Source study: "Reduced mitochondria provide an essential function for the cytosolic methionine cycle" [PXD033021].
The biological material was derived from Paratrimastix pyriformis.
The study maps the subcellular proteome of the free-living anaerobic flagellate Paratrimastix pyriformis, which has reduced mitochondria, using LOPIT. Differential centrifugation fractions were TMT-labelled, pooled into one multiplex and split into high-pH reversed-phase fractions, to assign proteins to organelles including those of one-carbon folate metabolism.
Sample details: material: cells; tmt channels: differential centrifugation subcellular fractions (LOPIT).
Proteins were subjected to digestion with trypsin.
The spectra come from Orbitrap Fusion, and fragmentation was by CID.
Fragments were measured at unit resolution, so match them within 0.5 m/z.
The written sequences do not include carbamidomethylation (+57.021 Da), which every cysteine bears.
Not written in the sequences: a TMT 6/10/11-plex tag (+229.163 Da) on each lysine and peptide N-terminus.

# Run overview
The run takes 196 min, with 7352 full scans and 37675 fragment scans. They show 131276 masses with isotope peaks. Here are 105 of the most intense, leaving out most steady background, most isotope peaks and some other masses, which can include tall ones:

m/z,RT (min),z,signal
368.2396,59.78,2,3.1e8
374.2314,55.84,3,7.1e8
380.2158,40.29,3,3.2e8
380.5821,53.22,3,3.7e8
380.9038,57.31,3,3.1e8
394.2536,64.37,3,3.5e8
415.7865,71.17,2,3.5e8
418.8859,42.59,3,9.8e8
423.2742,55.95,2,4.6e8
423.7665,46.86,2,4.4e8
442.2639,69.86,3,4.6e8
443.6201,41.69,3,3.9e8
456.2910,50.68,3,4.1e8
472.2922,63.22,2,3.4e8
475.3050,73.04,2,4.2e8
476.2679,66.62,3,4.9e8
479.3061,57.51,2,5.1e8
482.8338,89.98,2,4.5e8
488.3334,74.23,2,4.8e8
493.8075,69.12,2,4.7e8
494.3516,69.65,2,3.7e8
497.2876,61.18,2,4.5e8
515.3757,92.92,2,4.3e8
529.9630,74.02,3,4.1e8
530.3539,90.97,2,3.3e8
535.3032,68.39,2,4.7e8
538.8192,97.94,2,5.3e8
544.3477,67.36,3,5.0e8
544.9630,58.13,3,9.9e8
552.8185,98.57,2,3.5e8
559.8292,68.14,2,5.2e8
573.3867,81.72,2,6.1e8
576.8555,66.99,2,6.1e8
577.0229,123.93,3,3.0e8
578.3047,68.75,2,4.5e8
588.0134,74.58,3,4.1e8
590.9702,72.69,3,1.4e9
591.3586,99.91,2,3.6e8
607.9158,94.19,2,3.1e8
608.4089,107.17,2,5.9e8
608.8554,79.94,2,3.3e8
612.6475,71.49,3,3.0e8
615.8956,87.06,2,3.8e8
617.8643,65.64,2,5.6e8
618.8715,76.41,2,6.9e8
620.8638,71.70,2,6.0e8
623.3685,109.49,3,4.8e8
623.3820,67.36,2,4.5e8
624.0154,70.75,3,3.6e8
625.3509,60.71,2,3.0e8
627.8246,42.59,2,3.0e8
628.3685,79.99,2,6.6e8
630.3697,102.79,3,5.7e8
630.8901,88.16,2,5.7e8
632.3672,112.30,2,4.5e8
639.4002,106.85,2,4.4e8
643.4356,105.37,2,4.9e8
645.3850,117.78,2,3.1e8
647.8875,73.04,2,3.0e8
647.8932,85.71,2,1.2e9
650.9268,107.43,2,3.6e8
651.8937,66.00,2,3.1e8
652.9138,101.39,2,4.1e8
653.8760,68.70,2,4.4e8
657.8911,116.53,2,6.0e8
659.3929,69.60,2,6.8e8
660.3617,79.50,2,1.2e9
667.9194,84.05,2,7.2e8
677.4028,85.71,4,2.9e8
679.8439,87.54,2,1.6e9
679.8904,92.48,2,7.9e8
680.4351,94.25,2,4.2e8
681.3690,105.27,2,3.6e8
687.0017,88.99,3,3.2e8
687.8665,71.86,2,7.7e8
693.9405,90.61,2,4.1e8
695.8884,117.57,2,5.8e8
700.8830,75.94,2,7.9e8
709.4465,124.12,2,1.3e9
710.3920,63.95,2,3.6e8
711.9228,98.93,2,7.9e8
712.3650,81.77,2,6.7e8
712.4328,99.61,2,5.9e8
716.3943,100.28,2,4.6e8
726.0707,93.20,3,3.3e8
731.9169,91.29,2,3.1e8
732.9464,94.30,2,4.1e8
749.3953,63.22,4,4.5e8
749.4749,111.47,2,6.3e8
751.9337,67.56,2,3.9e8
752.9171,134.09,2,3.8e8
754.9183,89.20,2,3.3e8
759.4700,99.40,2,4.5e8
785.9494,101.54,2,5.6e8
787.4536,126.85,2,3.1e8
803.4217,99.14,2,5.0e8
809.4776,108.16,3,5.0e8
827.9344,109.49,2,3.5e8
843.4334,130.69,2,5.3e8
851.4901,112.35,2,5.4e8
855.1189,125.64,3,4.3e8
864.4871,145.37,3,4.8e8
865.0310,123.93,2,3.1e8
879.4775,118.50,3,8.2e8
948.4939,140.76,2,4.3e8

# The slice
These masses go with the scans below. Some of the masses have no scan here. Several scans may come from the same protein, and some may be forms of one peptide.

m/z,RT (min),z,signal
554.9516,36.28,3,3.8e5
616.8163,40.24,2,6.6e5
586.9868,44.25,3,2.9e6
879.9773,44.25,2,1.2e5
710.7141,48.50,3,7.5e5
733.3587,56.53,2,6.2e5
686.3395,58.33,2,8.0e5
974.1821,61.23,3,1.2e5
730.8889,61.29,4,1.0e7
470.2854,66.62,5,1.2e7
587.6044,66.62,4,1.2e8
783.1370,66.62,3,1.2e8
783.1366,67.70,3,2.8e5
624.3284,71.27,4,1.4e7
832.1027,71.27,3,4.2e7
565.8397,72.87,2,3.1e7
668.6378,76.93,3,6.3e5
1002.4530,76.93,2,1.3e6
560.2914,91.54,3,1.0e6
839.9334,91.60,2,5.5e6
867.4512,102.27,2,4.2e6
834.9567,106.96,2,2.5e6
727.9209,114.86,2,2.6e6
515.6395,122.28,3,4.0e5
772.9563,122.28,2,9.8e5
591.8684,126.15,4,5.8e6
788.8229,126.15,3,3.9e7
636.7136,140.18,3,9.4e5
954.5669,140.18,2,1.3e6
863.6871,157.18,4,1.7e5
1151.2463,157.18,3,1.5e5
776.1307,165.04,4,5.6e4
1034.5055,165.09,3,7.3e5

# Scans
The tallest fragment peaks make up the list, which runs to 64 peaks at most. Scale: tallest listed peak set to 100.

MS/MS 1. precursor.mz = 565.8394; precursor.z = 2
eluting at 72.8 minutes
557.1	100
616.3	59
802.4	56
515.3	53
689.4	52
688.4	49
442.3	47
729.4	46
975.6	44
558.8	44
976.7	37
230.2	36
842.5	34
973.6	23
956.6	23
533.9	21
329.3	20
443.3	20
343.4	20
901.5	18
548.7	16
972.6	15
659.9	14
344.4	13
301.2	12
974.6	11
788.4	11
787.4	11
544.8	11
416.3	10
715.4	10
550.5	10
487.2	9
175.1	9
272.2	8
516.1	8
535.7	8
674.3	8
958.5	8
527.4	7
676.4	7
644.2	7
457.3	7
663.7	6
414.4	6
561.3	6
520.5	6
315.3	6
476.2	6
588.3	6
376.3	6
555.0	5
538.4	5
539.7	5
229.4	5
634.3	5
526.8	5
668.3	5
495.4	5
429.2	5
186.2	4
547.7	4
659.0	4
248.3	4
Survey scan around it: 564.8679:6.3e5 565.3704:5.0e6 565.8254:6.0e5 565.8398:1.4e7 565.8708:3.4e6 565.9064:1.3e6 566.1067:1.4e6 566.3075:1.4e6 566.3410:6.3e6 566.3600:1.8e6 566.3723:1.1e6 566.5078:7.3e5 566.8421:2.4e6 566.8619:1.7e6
Best match: VSAELINR, confident
From: 40S ribosomal protein S20 (PAPYR_1964, A0ABQ8UUI0)
Identified fragments: 175.1 (y1) | 301.2 (a1) | 329.3 (b1) | 416.3 (b2) | 487.2 (b3) | 515.3 (y4) | 516.1 (y4 13C) | 557.1 (prec-H2O^2+) | 588.3 (a4) | 616.3 (b4) | 644.2 (y5) | 715.4 (y6) | 729.4 (b5) | 802.4 (y7) | 842.5 (b6) | 956.6 (b7)

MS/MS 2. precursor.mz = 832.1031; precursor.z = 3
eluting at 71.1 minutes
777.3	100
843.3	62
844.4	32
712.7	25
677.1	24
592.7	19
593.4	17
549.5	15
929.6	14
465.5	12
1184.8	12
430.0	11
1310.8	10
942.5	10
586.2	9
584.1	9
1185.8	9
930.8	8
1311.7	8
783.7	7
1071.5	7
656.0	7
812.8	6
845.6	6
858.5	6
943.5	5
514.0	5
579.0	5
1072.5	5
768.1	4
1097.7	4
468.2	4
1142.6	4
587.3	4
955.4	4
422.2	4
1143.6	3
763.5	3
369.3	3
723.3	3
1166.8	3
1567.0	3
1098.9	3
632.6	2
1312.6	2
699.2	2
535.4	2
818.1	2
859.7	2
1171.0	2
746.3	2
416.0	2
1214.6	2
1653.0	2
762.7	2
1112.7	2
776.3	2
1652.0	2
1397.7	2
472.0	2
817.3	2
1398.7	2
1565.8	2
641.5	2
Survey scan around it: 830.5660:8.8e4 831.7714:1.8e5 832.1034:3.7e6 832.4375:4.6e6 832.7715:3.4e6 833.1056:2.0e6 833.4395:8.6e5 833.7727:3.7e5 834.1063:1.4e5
Best match: KAAEAPASPAAEVPCPGCPR, confident
From: C2H2-type domain-containing protein (PAPYR_4384, A0ABQ8UMF1)
Identified fragments: 422.2 (y7^2+) | 430.0 (b4^2+) | 465.5 (b5^2+) | 514.0 (b6^2+) | 549.5 (b7^2+) | 586.2 (y5) | 592.7 (b8^2+) | 656.0 (y12^2+) | 677.1 (b10^2+) | 712.7 (b11^2+) | 746.3 (y6) | 768.1 (b12-H2O^2+) | 777.3 (b12^2+) | 843.3 (y7) | 844.4 (y7 13C) | 858.5 (b4) | 859.7 (b4 13C) | 929.6 (b5) | 930.8 (b5 13C) | 942.5 (y8) | 943.5 (y8 13C) | 1071.5 (y9) | 1072.5 (y9 13C) | 1097.7 (b7) | 1098.9 (b7 13C) | 1142.6 (y10) | 1143.6 (y10 13C) | 1166.8 (b8-H2O) | 1184.8 (b8) | 1185.8 (b8 13C) | 1310.8 (y12) | 1311.7 (y12 13C) | 1397.7 (y13) | 1398.7 (y13 13C) | 1565.8 (y15) | 1652.0 (b13) | 1653.0 (b13 13C)

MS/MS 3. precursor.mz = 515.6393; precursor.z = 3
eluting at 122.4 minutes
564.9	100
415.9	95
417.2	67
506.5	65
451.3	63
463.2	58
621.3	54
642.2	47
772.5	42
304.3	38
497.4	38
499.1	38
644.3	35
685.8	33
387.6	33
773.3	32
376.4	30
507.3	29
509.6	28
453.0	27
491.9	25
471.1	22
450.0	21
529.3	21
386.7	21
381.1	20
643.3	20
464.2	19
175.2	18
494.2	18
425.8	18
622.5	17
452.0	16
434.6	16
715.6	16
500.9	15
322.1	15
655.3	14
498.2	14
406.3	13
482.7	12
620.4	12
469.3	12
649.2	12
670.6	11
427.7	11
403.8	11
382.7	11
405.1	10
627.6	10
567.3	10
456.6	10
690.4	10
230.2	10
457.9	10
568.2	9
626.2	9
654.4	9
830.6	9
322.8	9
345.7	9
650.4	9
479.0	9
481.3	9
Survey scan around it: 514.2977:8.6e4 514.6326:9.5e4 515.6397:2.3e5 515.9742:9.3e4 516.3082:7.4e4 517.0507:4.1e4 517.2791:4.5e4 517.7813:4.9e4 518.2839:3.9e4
Best match: SLVIMGAQVLER, confident
From: CRE-RME-8 protein (PAPYR_609, A0ABQ8UXX0)
Identified fragments: 175.2 (y1) | 304.3 (y2) | 322.8 (y5^2+) | 386.7 (y7^2+) | 415.9 (b6^2+) | 417.2 (y3) | 451.3 (b7^2+) | 506.5 (b8-H2O^2+) | 529.3 (b3) | 564.9 (b9^2+) | 621.3 (b10^2+) | 642.2 (b4) | 643.3 (b4 13C) | 644.3 (y5) | 685.8 (b11^2+) | 772.5 (y7) | 830.6 (b6)

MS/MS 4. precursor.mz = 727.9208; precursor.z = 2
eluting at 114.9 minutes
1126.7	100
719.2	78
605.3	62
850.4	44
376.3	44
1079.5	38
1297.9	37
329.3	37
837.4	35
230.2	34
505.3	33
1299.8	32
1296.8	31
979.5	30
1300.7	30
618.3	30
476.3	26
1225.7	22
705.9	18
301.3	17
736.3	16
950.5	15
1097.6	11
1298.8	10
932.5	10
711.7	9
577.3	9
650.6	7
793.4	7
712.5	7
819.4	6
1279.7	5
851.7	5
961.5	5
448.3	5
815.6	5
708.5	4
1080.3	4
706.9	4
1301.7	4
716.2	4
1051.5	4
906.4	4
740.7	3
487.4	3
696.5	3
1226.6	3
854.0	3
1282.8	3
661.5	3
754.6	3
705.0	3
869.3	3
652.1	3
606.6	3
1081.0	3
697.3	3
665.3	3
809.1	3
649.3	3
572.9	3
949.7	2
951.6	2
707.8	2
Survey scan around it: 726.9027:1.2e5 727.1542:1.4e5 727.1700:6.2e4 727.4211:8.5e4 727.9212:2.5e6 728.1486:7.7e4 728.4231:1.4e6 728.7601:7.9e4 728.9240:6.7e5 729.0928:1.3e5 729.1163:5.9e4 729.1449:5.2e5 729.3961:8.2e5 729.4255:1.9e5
Best match: VFEMTLEK, confident
From: CRE-RME-8 protein (PAPYR_609, A0ABQ8UXX0)
Identified fragments: 301.3 (a1) | 329.3 (b1) | 376.3 (y1) | 448.3 (a2) | 476.3 (b2) | 505.3 (y2) | 577.3 (a3) | 605.3 (b3) | 618.3 (y3) | 719.2 (prec-H2O^2+) | 736.3 (b4) | 819.4 (b5-H2O) | 837.4 (b5) | 850.4 (y5) | 932.5 (b6-H2O) | 950.5 (b6) | 951.6 (b6 13C) | 961.5 (y6-H2O) | 979.5 (y6) | 1051.5 (a7) | 1079.5 (b7) | 1126.7 (y7)

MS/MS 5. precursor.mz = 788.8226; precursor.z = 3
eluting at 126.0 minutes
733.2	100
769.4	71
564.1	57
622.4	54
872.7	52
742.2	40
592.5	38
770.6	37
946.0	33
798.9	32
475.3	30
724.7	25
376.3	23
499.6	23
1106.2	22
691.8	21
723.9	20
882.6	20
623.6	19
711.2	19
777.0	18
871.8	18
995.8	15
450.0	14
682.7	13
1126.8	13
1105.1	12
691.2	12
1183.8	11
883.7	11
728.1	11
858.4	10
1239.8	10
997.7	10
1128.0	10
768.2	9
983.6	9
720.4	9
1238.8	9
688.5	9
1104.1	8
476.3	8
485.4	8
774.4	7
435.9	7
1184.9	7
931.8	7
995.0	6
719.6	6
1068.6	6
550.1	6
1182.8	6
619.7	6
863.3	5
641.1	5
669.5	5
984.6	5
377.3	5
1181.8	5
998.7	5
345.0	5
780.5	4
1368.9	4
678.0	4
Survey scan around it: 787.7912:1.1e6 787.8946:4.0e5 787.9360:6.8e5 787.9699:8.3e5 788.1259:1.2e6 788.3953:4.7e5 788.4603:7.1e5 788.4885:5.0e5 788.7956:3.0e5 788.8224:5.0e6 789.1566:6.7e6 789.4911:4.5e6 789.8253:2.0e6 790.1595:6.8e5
Best match: TKPLVEGPTTLFFVK, confident
From: C2H2-type domain-containing protein (PAPYR_4384, A0ABQ8UMF1)
Identified fragments: 376.3 (y1) | 377.3 (y1 13C) | 450.0 (b4^2+) | 475.3 (y2) | 476.3 (y2 13C) | 499.6 (b5^2+) | 564.1 (b6^2+) | 592.5 (b7^2+) | 622.4 (y3) | 623.6 (y3 13C) | 641.1 (b8^2+) | 682.7 (b9-H2O^2+) | 688.5 (b2) | 691.8 (b9^2+) | 742.2 (b10^2+) | 769.4 (y4) | 798.9 (b11^2+) | 882.6 (y5) | 883.7 (y5 13C) | 946.0 (b13^2+) | 983.6 (y6) | 984.6 (y6 13C) | 995.0 (b14^2+) | 997.7 (b5) | 998.7 (b5 13C) | 1126.8 (b6) | 1181.8 (y8) | 1183.8 (b7) | 1184.9 (b7 13C) | 1238.8 (y9)

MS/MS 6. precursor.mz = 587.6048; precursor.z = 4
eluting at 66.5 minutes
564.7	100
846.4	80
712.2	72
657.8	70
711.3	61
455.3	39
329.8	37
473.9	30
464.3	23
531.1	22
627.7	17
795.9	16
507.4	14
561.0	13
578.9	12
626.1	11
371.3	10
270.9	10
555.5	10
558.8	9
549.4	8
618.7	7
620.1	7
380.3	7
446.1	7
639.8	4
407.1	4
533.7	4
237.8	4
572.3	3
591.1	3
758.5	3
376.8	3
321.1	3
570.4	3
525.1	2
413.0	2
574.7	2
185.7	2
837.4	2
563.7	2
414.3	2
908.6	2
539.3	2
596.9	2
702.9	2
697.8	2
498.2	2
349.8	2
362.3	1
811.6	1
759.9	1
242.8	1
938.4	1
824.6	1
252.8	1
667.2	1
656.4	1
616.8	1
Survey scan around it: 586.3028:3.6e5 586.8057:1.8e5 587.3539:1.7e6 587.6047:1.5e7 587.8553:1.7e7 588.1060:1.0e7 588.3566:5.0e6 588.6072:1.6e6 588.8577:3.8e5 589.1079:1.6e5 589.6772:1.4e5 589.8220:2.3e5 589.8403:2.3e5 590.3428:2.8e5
Best match: KAPAPAATSPAPATPSPK, confident
From: C2H2-type domain-containing protein (PAPYR_4384, A0ABQ8UMF1)
Identified fragments: 329.8 (b2^2+) | 455.3 (y2-H2O) | 464.3 (y7^2+) | 627.7 (b9^2+) | 711.3 (b11^2+) | 758.5 (y5) | 795.9 (b13^2+) | 846.4 (b14^2+)

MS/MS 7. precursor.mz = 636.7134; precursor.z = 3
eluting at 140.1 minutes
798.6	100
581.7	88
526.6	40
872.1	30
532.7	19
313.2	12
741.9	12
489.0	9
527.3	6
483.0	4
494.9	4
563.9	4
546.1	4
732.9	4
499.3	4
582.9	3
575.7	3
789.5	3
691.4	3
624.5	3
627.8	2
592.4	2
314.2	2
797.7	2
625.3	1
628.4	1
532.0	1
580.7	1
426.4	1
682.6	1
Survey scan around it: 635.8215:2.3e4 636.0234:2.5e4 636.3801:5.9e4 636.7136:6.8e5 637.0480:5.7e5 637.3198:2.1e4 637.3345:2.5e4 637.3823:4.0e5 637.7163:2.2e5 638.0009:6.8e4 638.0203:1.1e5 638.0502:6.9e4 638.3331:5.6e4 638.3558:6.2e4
Against scan 5, the neutral mass is about 456.33 Da lighter. Shared peaks include that scan's b5^2+, b6^2+, b9^2+, b10^2+ and b11^2+. Shifted by that mass: that scan's y4 to 313.2 (y2 here), y6 to 527.3 (y4 here).
Best match: TKPLVEGPTTLFF, confident
From: C2H2-type domain-containing protein (PAPYR_4384, A0ABQ8UMF1)
Identified fragments: 313.2 (y2) | 499.3 (b5^2+) | 527.3 (y4) | 563.9 (b6^2+) | 691.4 (b9^2+) | 732.9 (b10-H2O^2+) | 741.9 (b10^2+) | 798.6 (b11^2+) | 872.1 (b12^2+)

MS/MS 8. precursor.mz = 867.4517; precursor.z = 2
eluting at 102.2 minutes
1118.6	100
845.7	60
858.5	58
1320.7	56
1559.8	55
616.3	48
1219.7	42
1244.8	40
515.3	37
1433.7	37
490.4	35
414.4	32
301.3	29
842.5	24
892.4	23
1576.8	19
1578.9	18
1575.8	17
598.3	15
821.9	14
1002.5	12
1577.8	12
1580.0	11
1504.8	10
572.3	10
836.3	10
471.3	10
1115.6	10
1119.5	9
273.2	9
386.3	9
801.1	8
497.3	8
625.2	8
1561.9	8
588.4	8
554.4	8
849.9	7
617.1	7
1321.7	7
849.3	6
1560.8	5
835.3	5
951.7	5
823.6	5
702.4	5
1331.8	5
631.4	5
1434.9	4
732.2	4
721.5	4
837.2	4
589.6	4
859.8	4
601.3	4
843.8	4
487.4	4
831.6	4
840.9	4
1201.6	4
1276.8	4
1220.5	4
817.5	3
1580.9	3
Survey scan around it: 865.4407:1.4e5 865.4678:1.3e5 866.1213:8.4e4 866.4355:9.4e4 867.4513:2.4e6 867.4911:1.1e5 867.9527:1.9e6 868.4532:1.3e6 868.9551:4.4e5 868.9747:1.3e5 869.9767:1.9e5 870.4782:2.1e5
Best match: ALTTPECLESLDR, confident
From: CRE-RME-8 protein (PAPYR_609, A0ABQ8UXX0)
Identified fragments: 273.2 (a1) | 301.3 (b1) | 386.3 (y3-NH3 or a2) | 414.4 (b2) | 487.4 (a3) | 490.4 (y4) | 497.3 (b3-H2O) | 515.3 (b3) | 588.4 (a4) | 598.3 (b4-H2O) | 616.3 (b4) | 617.1 (b4 13C) | 842.5 (b6) | 858.5 (prec-H2O^2+) | 892.4 (y7) | 1002.5 (b7) | 1115.6 (b8) | 1118.6 (y9) | 1119.5 (y9 13C) | 1201.6 (y10-H2O) | 1219.7 (y10) | 1220.5 (y10 13C) | 1244.8 (b9) | 1320.7 (y11) | 1321.7 (y11 13C) | 1331.8 (b10) | 1433.7 (y12) | 1434.9 (y12 13C) | 1559.8 (b12) | 1560.8 (b12 13C)

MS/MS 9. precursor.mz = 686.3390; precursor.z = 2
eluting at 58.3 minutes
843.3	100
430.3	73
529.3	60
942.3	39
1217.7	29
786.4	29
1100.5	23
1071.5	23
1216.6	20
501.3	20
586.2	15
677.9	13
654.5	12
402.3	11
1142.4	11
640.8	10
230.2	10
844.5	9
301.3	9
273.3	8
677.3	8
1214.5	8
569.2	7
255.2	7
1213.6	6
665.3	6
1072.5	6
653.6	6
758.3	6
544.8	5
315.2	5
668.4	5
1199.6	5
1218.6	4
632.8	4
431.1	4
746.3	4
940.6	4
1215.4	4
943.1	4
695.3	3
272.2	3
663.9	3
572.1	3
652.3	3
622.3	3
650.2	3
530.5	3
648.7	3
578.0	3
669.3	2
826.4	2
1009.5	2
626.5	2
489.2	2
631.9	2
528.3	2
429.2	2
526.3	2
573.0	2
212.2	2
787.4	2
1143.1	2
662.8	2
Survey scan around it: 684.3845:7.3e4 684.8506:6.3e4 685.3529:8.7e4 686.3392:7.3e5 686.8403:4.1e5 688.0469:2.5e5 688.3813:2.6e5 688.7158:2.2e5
Compared with scan 2, this peptide measures about 1122.62 Da lighter. Recurring here: scan 2's y5, y6, y7, y8 and y9. Shifted by that mass: scan 2's b13 to 529.3 (b3 here).
Best match: AEVPCPGCPR, confident
From: C2H2-type domain-containing protein (PAPYR_4384, A0ABQ8UMF1)
Identified fragments: 255.2 (y2-NH3) | 272.2 (y2) | 273.3 (a1) | 301.3 (b1) | 402.3 (a2) | 430.3 (b2) | 431.1 (b2 13C) | 489.2 (y4) | 501.3 (a3) | 529.3 (b3) | 569.2 (y5-NH3) | 586.2 (y5) | 626.5 (b4) | 746.3 (y6) | 758.3 (a5) | 786.4 (b5) | 787.4 (b5 13C) | 843.3 (y7) | 844.5 (y7 13C) | 940.6 (b7) | 942.3 (y8) | 1071.5 (y9) | 1100.5 (b8)

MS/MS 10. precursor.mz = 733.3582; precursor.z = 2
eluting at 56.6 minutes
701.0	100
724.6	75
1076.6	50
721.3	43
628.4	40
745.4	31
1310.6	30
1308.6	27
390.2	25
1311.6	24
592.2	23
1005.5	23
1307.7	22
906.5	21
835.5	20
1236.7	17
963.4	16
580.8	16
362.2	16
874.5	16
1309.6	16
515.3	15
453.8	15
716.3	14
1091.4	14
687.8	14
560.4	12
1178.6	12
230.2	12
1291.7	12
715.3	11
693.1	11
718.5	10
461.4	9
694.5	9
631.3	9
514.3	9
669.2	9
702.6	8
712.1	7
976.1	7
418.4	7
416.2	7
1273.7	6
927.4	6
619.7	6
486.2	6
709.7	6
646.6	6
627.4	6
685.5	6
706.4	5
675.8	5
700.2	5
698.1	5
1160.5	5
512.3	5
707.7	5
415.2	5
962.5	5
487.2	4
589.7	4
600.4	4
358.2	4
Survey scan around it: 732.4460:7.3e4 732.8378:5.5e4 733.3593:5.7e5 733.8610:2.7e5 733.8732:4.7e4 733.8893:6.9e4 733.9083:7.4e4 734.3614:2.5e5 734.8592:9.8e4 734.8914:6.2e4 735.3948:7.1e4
Best match: CAMENAGQSLR, confident
From: CRE-RME-8 protein (PAPYR_609, A0ABQ8UXX0)
Identified fragments: 358.2 (y3-NH3) | 362.2 (a1) | 390.2 (b1) | 461.4 (b2) | 486.2 (y4-NH3) | 560.4 (y5) | 592.2 (b3) | 631.3 (y6) | 721.3 (b4) | 724.6 (prec-H2O^2+) | 745.4 (y7) | 835.5 (b5) | 874.5 (y8) | 906.5 (b6) | 963.4 (b7) | 1005.5 (y9) | 1076.6 (y10) | 1091.4 (b8) | 1160.5 (b9-H2O) | 1178.6 (b9) | 1273.7 (b10-H2O) | 1291.7 (b10)

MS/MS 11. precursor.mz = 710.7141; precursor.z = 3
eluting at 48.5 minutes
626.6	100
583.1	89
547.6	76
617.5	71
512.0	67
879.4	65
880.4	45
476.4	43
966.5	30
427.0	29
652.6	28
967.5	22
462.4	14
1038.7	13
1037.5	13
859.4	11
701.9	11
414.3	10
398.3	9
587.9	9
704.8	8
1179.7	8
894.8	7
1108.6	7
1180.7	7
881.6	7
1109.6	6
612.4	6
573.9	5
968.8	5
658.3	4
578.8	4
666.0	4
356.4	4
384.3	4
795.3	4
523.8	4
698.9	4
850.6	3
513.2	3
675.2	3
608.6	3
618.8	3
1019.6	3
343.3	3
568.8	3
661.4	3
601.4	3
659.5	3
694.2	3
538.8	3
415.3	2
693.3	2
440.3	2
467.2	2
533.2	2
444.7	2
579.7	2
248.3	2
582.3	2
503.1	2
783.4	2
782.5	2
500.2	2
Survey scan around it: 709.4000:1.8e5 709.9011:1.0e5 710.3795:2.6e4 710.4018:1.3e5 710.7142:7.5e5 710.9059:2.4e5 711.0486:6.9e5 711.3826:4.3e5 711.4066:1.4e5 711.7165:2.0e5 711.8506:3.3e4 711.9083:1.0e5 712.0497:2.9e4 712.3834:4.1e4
Best match: QAATGHGVAAASPAPAEAPAR, confident
From: C2H2-type domain-containing protein (PAPYR_4384, A0ABQ8UMF1)
Identified fragments: 343.3 (y3) | 398.3 (b6^2+) | 414.3 (y4) | 415.3 (y4 13C) | 427.0 (b7^2+) | 440.3 (y9^2+) | 476.4 (b8^2+) | 512.0 (b9^2+) | 547.6 (b10^2+) | 583.1 (b11^2+) | 601.4 (b4) | 617.5 (b12-H2O^2+) | 626.6 (b12^2+) | 658.3 (b5) | 693.3 (y7-H2O) | 704.8 (prec-H2O^3+) | 782.5 (y8) | 859.4 (b17^2+) | 879.4 (y9) | 880.4 (y9 13C) | 966.5 (y10) | 967.5 (y10 13C) | 1019.6 (y11-H2O) | 1037.5 (y11) | 1108.6 (y12) | 1109.6 (y12 13C) | 1179.7 (y13) | 1180.7 (y13 13C)

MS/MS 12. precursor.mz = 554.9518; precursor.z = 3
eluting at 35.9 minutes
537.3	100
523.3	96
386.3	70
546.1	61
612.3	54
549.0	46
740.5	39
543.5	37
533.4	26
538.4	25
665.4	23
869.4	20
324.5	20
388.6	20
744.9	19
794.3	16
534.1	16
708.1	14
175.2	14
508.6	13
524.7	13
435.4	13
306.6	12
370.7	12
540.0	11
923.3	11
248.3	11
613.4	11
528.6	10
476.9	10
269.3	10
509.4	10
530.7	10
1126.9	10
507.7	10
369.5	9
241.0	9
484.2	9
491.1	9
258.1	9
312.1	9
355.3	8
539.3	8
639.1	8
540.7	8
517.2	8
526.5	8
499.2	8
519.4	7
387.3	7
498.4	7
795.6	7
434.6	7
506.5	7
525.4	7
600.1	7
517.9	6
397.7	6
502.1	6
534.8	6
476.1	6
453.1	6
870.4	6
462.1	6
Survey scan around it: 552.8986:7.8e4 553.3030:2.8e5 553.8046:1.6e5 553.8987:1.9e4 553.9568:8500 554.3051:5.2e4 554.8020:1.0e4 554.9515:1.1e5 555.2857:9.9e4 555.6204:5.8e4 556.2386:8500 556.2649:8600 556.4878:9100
Best match: GVPEQQ[+0.9840]EQPQHR, confident
From: 40S ribosomal protein S20 (PAPYR_1964, A0ABQ8UUI0)
Identified fragments: 175.2 (y1) | 269.3 (y4^2+) | 312.1 (y2) | 386.3 (b2) | 387.3 (b2 13C) | 397.7 (y6^2+) | 435.4 (b6^2+) | 462.1 (y7^2+) | 519.4 (y4-H2O) | 526.5 (y8^2+) | 537.3 (y4) | 538.4 (y4 13C) | 549.0 (prec-H2O^3+) | 612.3 (b9^2+ or b4) | 665.4 (y5) | 740.5 (b5) | 744.9 (b11^2+) | 794.3 (y6) | 869.4 (b6) | 870.4 (b6 13C) | 923.3 (y7)

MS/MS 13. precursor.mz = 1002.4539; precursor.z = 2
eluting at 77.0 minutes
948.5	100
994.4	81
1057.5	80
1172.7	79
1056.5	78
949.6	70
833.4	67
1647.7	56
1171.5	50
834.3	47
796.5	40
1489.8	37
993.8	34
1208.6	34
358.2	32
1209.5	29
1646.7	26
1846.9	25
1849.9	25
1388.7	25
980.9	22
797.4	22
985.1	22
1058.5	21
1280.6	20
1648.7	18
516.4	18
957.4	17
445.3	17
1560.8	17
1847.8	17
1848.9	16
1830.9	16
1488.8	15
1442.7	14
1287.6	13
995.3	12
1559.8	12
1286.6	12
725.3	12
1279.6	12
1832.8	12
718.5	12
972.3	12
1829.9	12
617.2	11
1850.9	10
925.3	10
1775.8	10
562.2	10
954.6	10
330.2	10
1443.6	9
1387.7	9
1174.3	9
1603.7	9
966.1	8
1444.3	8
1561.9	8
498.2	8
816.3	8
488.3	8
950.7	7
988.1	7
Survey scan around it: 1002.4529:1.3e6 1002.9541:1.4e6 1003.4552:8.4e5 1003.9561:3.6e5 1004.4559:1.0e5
Best match: QSATTDDMEAYCINR, confident
From: CRE-RME-8 protein (PAPYR_609, A0ABQ8UXX0)
Identified fragments: 330.2 (a1) | 358.2 (b1) | 445.3 (b2) | 488.3 (a3) | 498.2 (b3-H2O) | 516.4 (b3) | 562.2 (y4) | 718.5 (b5) | 725.3 (y5) | 796.5 (y6) | 797.4 (y6 13C) | 816.3 (b6-NH3) | 833.4 (b6) | 925.3 (y7) | 948.5 (b7) | 949.6 (b7 13C) | 993.8 (prec-H2O^2+) | 1056.5 (y8) | 1171.5 (y9) | 1208.6 (b9) | 1209.5 (b9 13C) | 1279.6 (b10) | 1286.6 (y10) | 1387.7 (y11) | 1442.7 (b11) | 1443.6 (b11 13C) | 1488.8 (y12) | 1559.8 (y13) | 1646.7 (y14) | 1829.9 (b14) | 1830.9 (b14 13C)

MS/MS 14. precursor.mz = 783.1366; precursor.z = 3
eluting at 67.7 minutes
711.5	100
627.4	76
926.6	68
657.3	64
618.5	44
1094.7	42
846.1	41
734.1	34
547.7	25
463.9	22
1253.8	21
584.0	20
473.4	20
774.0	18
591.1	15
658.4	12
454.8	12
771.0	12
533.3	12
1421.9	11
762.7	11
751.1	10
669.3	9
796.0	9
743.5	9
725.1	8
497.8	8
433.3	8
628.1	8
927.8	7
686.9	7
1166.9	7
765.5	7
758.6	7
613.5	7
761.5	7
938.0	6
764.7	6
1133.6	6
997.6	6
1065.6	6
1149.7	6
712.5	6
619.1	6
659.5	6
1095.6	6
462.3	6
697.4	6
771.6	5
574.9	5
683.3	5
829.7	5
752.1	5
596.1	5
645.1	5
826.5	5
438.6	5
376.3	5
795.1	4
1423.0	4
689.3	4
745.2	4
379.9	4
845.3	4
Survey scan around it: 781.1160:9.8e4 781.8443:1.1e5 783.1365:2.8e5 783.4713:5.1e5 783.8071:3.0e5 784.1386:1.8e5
The same neutral mass as scan 6, in a different charge state. The peaks in common include scan 6's b9^2+, b11^2+, y5 and y7^2+.
Best match: KAPAPAATSPAPATPSPK, confident
From: C2H2-type domain-containing protein (PAPYR_4384, A0ABQ8UMF1)
Identified fragments: 376.3 (y1) | 379.9 (y5^2+) | 462.3 (b5^2+) | 463.9 (y7^2+) | 473.4 (y2) | 497.8 (b6^2+) | 533.3 (b7^2+) | 547.7 (y9^2+) | 584.0 (b8^2+) | 591.1 (y10^2+) | 618.5 (b9-H2O^2+) | 627.4 (b9^2+) | 657.3 (y4) | 711.5 (b11^2+) | 751.1 (b12-H2O^2+) | 758.6 (y5) | 761.5 (y14^2+) | 826.5 (b4) | 926.6 (y7) | 938.0 (b16^2+) | 997.6 (y8) | 1065.6 (b7) | 1094.7 (y9) | 1095.6 (y9 13C) | 1149.7 (b8-NH3) | 1166.9 (b8) | 1253.8 (b9) | 1421.9 (b11) | 1423.0 (b11 13C)

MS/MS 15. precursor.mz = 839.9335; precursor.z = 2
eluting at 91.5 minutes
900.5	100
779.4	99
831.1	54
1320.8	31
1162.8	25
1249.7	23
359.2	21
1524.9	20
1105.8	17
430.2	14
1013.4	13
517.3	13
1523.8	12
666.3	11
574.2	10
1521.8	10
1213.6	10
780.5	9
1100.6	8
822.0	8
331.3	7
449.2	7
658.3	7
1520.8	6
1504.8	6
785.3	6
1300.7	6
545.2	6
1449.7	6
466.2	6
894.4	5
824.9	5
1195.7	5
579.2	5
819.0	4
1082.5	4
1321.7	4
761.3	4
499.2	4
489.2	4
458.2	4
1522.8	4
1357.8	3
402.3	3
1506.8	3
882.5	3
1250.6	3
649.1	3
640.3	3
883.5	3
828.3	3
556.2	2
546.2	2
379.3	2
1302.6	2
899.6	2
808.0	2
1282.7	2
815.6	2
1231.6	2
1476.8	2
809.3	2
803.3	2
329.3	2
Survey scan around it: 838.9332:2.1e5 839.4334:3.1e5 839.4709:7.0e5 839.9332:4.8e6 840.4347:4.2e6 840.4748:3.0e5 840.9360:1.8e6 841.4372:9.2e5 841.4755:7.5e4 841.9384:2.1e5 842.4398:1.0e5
Best match: EASGPNDISISGFR, confident
From: C2H2-type domain-containing protein (PAPYR_4384, A0ABQ8UMF1)
Identified fragments: 331.3 (a1) | 359.2 (b1) | 379.3 (y3) | 402.3 (a2) | 430.2 (b2) | 449.2 (y4-NH3) | 466.2 (y4) | 489.2 (a3) | 499.2 (b3-H2O) | 517.3 (b3) | 556.2 (b4-H2O) | 574.2 (b4) | 579.2 (y5) | 666.3 (y6) | 779.4 (y7) | 780.5 (y7 13C) | 785.3 (b6) | 831.1 (prec-H2O^2+) | 882.5 (b7-H2O) | 894.4 (y8) | 900.5 (b7) | 1013.4 (b8) | 1082.5 (b9-H2O) | 1100.6 (b9) | 1105.8 (y10) | 1162.8 (y11) | 1195.7 (b10-H2O) | 1213.6 (b10) | 1231.6 (y12-H2O) | 1249.7 (y12) | 1250.6 (y12 13C) | 1282.7 (b11-H2O) | 1300.7 (b11) | 1302.6 (y13-H2O) | 1320.8 (y13) | 1321.7 (y13 13C) | 1357.8 (b12) | 1476.8 (a13) | 1504.8 (b13)

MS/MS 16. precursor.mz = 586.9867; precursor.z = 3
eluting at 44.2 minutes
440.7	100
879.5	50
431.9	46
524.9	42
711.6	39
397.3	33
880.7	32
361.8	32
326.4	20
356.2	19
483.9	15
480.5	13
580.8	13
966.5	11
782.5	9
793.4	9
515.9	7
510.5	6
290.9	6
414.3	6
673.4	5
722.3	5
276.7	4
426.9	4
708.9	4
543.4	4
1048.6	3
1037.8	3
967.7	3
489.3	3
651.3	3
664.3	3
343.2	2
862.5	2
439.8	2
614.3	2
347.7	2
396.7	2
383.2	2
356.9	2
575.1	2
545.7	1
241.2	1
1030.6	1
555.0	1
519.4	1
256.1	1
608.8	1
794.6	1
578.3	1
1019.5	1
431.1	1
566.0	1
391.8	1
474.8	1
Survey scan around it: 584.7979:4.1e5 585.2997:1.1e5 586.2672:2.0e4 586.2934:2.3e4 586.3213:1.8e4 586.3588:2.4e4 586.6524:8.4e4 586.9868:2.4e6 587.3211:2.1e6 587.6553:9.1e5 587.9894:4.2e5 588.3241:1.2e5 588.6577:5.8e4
Against scan 11, the neutral mass is about 371.18 Da lighter. The peaks in common include that scan's y3, y4, y8, y9, y10 and y11. Moved by the same mass, divided by the ion's charge: that scan's b8^2+ to 290.9 (b4^2+ here), b10^2+ to 361.8 (b6^2+ here), b11^2+ to 397.3 (b7^2+ here), b17^2+ to 673.4 (b13^2+ here).
Best match: GHGVAAASPAPAEAPAR, confident
From: C2H2-type domain-containing protein (PAPYR_4384, A0ABQ8UMF1)
Identified fragments: 290.9 (b4^2+) | 326.4 (b5^2+ or y3-NH3) | 343.2 (y3) | 356.2 (y7^2+) | 361.8 (b6^2+) | 397.3 (b7^2+) | 414.3 (y4) | 440.7 (y9^2+ or b8^2+) | 480.5 (b9-H2O^2+) | 483.9 (y10^2+) | 489.3 (b9^2+) | 510.5 (y11-H2O^2+) | 515.9 (b10-H2O^2+) | 524.9 (b10^2+) | 543.4 (y5) | 651.3 (b5) | 664.3 (b13-H2O^2+) | 673.4 (b13^2+) | 708.9 (b14^2+) | 711.6 (y7) | 722.3 (b6) | 782.5 (y8) | 793.4 (b7) | 794.6 (b7 13C) | 879.5 (y9) | 880.7 (y9 13C) | 966.5 (y10) | 967.7 (y10 13C) | 1037.8 (y11) | 1048.6 (b10)

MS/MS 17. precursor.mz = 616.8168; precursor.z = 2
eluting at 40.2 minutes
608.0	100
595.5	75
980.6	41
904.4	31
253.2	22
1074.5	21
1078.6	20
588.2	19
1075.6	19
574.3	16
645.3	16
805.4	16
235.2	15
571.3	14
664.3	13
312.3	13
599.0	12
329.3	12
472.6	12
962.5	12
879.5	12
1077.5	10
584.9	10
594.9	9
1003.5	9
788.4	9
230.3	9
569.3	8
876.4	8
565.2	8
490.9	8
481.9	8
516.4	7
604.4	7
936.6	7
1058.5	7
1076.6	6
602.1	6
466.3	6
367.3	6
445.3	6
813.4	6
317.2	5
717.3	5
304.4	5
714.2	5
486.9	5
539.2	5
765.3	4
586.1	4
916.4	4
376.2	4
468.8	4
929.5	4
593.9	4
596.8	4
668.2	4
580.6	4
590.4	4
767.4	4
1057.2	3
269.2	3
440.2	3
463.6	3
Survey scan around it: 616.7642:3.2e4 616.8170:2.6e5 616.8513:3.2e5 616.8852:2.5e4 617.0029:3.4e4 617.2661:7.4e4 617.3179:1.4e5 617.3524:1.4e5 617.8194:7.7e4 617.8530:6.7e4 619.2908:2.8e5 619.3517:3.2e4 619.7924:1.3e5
Best match: SQAECVPGR, confident
From: Transmembrane protein (PAPYR_6318, A0ABQ8UFK2)
Identified fragments: 312.3 (y3-NH3) | 317.2 (b1) | 329.3 (y3) | 445.3 (b2) | 516.4 (b3) | 571.3 (y5-NH3) | 588.2 (y5) | 608.0 (prec-H2O^2+) | 645.3 (b4) | 717.3 (y6) | 788.4 (y7) | 805.4 (b5) | 876.4 (a6) | 904.4 (b6) | 916.4 (y8) | 1058.5 (b8)

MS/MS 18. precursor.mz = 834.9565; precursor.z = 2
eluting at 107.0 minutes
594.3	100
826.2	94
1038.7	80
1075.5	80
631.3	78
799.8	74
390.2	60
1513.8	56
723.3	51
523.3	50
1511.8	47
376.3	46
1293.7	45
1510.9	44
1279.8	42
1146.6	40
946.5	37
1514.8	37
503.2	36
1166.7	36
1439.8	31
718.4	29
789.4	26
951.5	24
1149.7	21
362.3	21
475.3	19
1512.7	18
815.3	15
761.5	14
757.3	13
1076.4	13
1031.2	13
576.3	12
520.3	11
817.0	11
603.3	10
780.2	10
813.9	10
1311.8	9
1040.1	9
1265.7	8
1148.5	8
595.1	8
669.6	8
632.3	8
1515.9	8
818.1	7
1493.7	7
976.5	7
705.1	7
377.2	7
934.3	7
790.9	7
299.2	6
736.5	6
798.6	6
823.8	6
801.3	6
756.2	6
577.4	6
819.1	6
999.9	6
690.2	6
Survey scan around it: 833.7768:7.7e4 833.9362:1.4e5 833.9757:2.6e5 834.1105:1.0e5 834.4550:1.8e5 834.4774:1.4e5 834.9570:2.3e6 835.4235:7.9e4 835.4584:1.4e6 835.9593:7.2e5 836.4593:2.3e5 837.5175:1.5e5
Best match: CLQSDIEAFK, confident
From: CRE-RME-8 protein (PAPYR_609, A0ABQ8UXX0)
Identified fragments: 362.3 (a1) | 376.3 (y1) | 377.2 (y1 13C) | 390.2 (b1) | 475.3 (a2) | 503.2 (b2) | 523.3 (y2) | 576.3 (y3-H2O) | 594.3 (y3) | 595.1 (y3 13C) | 603.3 (a3) | 631.3 (b3) | 632.3 (b3 13C) | 718.4 (b4) | 723.3 (y4) | 815.3 (b5-H2O) | 826.2 (prec-H2O^2+) | 946.5 (b6) | 951.5 (y6) | 1038.7 (y7) | 1075.5 (b7) | 1076.4 (b7 13C) | 1146.6 (b8) | 1149.7 (y8-NH3) | 1166.7 (y8) | 1265.7 (a9) | 1279.8 (y9) | 1293.7 (b9)

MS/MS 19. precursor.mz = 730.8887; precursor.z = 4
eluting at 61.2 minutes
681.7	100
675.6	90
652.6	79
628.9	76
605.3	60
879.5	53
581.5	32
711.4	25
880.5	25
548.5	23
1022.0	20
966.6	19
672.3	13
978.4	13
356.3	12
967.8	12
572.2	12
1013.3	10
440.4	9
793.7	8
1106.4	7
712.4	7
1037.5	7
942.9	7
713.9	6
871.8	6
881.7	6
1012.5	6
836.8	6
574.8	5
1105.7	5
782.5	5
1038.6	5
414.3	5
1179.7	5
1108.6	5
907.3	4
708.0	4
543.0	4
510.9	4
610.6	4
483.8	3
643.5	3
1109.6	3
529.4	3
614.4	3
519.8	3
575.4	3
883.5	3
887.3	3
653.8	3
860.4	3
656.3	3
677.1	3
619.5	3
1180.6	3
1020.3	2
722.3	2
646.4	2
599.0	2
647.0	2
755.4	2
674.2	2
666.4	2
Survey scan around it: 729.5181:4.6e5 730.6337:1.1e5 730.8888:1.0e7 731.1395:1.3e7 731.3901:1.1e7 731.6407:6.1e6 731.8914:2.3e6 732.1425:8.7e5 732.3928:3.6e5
Relative to scan 11, this peptide measures about 790.41 Da heavier. Shared peaks include that scan's y4, y8, y9, y9^2+, y10, y11, y12 and y13. Moved by the same mass, divided by the ion's charge: that scan's b11^2+ to 978.4 (b19^2+ here), b12^2+ to 1022.0 (b20^2+ here).
Best match: NAAGLVQHQAATGHGVAAASPAPAEAPAR, confident
From: C2H2-type domain-containing protein (PAPYR_4384, A0ABQ8UMF1)
Identified fragments: 356.3 (y7^2+) | 414.3 (y4) | 440.4 (y9^2+) | 548.5 (b15^3+) | 581.5 (b16^3+) | 605.3 (b17^3+) | 614.4 (y6) | 628.9 (b18^3+) | 652.6 (b19^3+) | 656.3 (b5) | 681.7 (b20^3+) | 711.4 (y7) | 712.4 (y7 13C) | 755.4 (b6) | 782.5 (y8) | 879.5 (y9) | 880.5 (y9 13C) | 883.5 (b7) | 966.6 (y10) | 978.4 (b19^2+) | 1022.0 (b20^2+) | 1037.5 (y11) | 1038.6 (y11 13C) | 1105.7 (b22^2+) | 1108.6 (y12) | 1109.6 (y12 13C) | 1179.7 (y13) | 1180.6 (y13 13C)

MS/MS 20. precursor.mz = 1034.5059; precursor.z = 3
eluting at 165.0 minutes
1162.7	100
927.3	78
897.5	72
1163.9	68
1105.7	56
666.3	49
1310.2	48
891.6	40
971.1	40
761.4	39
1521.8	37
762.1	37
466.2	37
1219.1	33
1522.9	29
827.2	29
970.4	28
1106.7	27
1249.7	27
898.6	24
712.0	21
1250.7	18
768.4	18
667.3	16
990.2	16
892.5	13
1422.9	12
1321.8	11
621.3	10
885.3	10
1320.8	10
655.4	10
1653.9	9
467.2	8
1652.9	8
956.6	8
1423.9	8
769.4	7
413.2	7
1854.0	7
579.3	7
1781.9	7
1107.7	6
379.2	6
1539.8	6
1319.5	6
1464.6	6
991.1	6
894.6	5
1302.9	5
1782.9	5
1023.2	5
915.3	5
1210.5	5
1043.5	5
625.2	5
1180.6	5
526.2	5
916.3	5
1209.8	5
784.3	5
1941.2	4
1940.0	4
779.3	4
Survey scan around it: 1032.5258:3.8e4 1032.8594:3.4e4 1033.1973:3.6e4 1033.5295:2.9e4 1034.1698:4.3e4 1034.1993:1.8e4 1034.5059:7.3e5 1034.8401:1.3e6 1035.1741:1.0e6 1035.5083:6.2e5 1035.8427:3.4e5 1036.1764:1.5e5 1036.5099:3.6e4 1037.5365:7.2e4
Compared with scan 15, the neutral mass is about 1422.64 Da heavier. Recurring here: scan 15's y5, y6, y7, y8, y10, y11, y12 and y13. Shifted by that mass: that scan's b1 to 1781.9 (b13 here), b3 to 1940.0 (b15 here).
Best match: DYLFEPGEELVMEASGPNDISISGFR, confident
From: C2H2-type domain-containing protein (PAPYR_4384, A0ABQ8UMF1)
Identified fragments: 379.2 (y3) | 466.2 (y4) | 467.2 (y4 13C) | 579.3 (y5) | 621.3 (b3) | 655.4 (b9^2+) | 666.3 (y6) | 667.3 (y6 13C) | 712.0 (b10^2+) | 768.4 (b4) | 769.4 (b4 13C) | 779.3 (y7) | 827.2 (b12^2+) | 891.6 (b13^2+) | 894.6 (y8) | 897.5 (b5) | 898.6 (b5 13C) | 927.3 (b14^2+) | 970.4 (b15^2+) | 990.2 (b16-H2O^2+) | 1105.7 (y10) | 1106.7 (y10 13C) | 1162.7 (y11) | 1163.9 (y11 13C) | 1180.6 (b8) | 1209.8 (b20-H2O^2+) | 1249.7 (y12) | 1250.7 (y12 13C) | 1320.8 (y13) | 1422.9 (b10) | 1423.9 (b10 13C) | 1464.6 (b25^2+) | 1521.8 (b11) | 1522.9 (b11 13C) | 1652.9 (b12) | 1653.9 (b12 13C) | 1781.9 (b13) | 1782.9 (b13 13C) | 1940.0 (b15) | 1941.2 (b15 13C)

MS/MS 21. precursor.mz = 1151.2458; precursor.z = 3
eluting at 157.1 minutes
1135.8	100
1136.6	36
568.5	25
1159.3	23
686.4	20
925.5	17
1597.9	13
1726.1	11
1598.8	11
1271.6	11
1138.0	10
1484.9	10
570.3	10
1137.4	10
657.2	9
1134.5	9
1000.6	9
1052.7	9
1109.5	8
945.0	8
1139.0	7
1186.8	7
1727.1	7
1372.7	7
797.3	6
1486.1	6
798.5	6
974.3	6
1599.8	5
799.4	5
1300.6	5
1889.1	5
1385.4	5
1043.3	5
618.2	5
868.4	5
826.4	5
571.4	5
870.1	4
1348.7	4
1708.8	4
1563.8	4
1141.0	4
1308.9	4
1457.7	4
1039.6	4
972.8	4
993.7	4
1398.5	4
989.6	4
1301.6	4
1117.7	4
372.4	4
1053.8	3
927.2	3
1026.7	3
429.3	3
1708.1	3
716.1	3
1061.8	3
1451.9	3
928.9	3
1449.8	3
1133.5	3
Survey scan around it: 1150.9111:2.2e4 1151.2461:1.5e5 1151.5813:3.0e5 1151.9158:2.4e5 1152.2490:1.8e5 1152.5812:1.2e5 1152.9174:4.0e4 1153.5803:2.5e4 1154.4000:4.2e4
Best match: GSPVSPDMWNALLQYNTNVPLGACTCK, confident
From: CRE-RME-8 protein (PAPYR_609, A0ABQ8UXX0)
Identified fragments: 568.5 (y8^2+) | 570.3 (b4) | 571.4 (b4 13C) | 657.2 (b5) | 686.4 (b11^2+) | 797.3 (y4) | 868.4 (y5) | 925.5 (y6) | 945.0 (b15^2+) | 1000.6 (b8) | 1052.7 (b17^2+) | 1109.5 (b18^2+) | 1117.7 (y8-H2O) | 1135.8 (y8) | 1136.6 (y8 13C) | 1159.3 (b19^2+) | 1186.8 (b9) | 1300.6 (b10) | 1301.6 (b10 13C) | 1348.7 (y10) | 1398.5 (y22^2+) | 1449.8 (y11) | 1484.9 (b12) | 1486.1 (b12 13C) | 1563.8 (y12) | 1597.9 (b13) | 1598.8 (b13 13C) | 1708.1 (b14-H2O) | 1726.1 (b14) | 1889.1 (b15)

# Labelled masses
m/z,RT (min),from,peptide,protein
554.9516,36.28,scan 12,GVPEQQ[+0.9840]EQPQHR,40S ribosomal protein S20 (A0ABQ8UUI0)
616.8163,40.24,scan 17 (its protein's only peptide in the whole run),SQAECVPGR,Transmembrane protein (A0ABQ8UFK2) (rests on one peptide)
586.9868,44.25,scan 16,GHGVAAASPAPAEAPAR,C2H2-type domain-containing protein (A0ABQ8UMF1)
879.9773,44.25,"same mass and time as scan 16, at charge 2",GHGVAAASPAPAEAPAR,C2H2-type domain-containing protein (A0ABQ8UMF1)
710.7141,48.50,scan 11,QAATGHGVAAASPAPAEAPAR,C2H2-type domain-containing protein (A0ABQ8UMF1)
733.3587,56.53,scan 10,CAMENAGQSLR,CRE-RME-8 protein (A0ABQ8UXX0)
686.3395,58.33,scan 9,AEVPCPGCPR,C2H2-type domain-containing protein (A0ABQ8UMF1)
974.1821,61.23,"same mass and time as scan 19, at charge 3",NAAGLVQHQAATGHGVAAASPAPAEAPAR,C2H2-type domain-containing protein (A0ABQ8UMF1)
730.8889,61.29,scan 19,NAAGLVQHQAATGHGVAAASPAPAEAPAR,C2H2-type domain-containing protein (A0ABQ8UMF1)
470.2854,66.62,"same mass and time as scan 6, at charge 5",KAPAPAATSPAPATPSPK,C2H2-type domain-containing protein (A0ABQ8UMF1)
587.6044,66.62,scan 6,KAPAPAATSPAPATPSPK,C2H2-type domain-containing protein (A0ABQ8UMF1)
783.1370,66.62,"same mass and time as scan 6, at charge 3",KAPAPAATSPAPATPSPK,C2H2-type domain-containing protein (A0ABQ8UMF1)
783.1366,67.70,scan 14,KAPAPAATSPAPATPSPK,C2H2-type domain-containing protein (A0ABQ8UMF1)
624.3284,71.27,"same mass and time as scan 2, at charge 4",KAAEAPASPAAEVPCPGCPR,C2H2-type domain-containing protein (A0ABQ8UMF1)
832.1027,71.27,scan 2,KAAEAPASPAAEVPCPGCPR,C2H2-type domain-containing protein (A0ABQ8UMF1)
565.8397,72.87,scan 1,VSAELINR,40S ribosomal protein S20 (A0ABQ8UUI0)
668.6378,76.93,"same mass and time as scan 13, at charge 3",QSATTDDMEAYCINR,CRE-RME-8 protein (A0ABQ8UXX0)
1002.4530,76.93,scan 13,QSATTDDMEAYCINR,CRE-RME-8 protein (A0ABQ8UXX0)
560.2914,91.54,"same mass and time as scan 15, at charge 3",EASGPNDISISGFR,C2H2-type domain-containing protein (A0ABQ8UMF1)
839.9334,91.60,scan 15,EASGPNDISISGFR,C2H2-type domain-containing protein (A0ABQ8UMF1)
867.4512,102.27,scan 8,ALTTPECLESLDR,CRE-RME-8 protein (A0ABQ8UXX0)
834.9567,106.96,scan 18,CLQSDIEAFK,CRE-RME-8 protein (A0ABQ8UXX0)
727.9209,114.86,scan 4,VFEMTLEK,CRE-RME-8 protein (A0ABQ8UXX0)
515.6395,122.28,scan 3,SLVIMGAQVLER,CRE-RME-8 protein (A0ABQ8UXX0)
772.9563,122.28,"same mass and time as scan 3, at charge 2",SLVIMGAQVLER,CRE-RME-8 protein (A0ABQ8UXX0)
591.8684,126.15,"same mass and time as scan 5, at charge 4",TKPLVEGPTTLFFVK,C2H2-type domain-containing protein (A0ABQ8UMF1)
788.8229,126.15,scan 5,TKPLVEGPTTLFFVK,C2H2-type domain-containing protein (A0ABQ8UMF1)
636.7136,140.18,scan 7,TKPLVEGPTTLFF,C2H2-type domain-containing protein (A0ABQ8UMF1)
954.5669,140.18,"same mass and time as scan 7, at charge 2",TKPLVEGPTTLFF,C2H2-type domain-containing protein (A0ABQ8UMF1)
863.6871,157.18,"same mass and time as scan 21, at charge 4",GSPVSPDMWNALLQYNTNVPLGACTCK,CRE-RME-8 protein (A0ABQ8UXX0)
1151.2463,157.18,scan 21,GSPVSPDMWNALLQYNTNVPLGACTCK,CRE-RME-8 protein (A0ABQ8UXX0)
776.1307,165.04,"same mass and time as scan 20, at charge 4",DYLFEPGEELVMEASGPNDISISGFR,C2H2-type domain-containing protein (A0ABQ8UMF1)
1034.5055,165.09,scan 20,DYLFEPGEELVMEASGPNDISISGFR,C2H2-type domain-containing protein (A0ABQ8UMF1)

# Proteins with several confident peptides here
- Scans 1 and 12: 2 peptides of 40S ribosomal protein S20 (PAPYR_1964, A0ABQ8UUI0). These scans cover residues 11-22 and 38-45 of its 133 residues.
- Scans 2, 5, 6, 7, 9, 11, 14, 15, 16, 19 and 20: 10 peptides of C2H2-type domain-containing protein (PAPYR_4384, A0ABQ8UMF1). These scans cover residues 34-48, 69-94, 153-172, 176-204 and 246-263 of its 297 residues.
- Scans 3, 4, 8, 10, 13, 18 and 21: 7 peptides of CRE-RME-8 protein (PAPYR_609, A0ABQ8UXX0). These scans cover residues 226-233, 247-258, 329-343, 357-383, 581-591, 1149-1158 and 1775-1787 of its 2511 residues.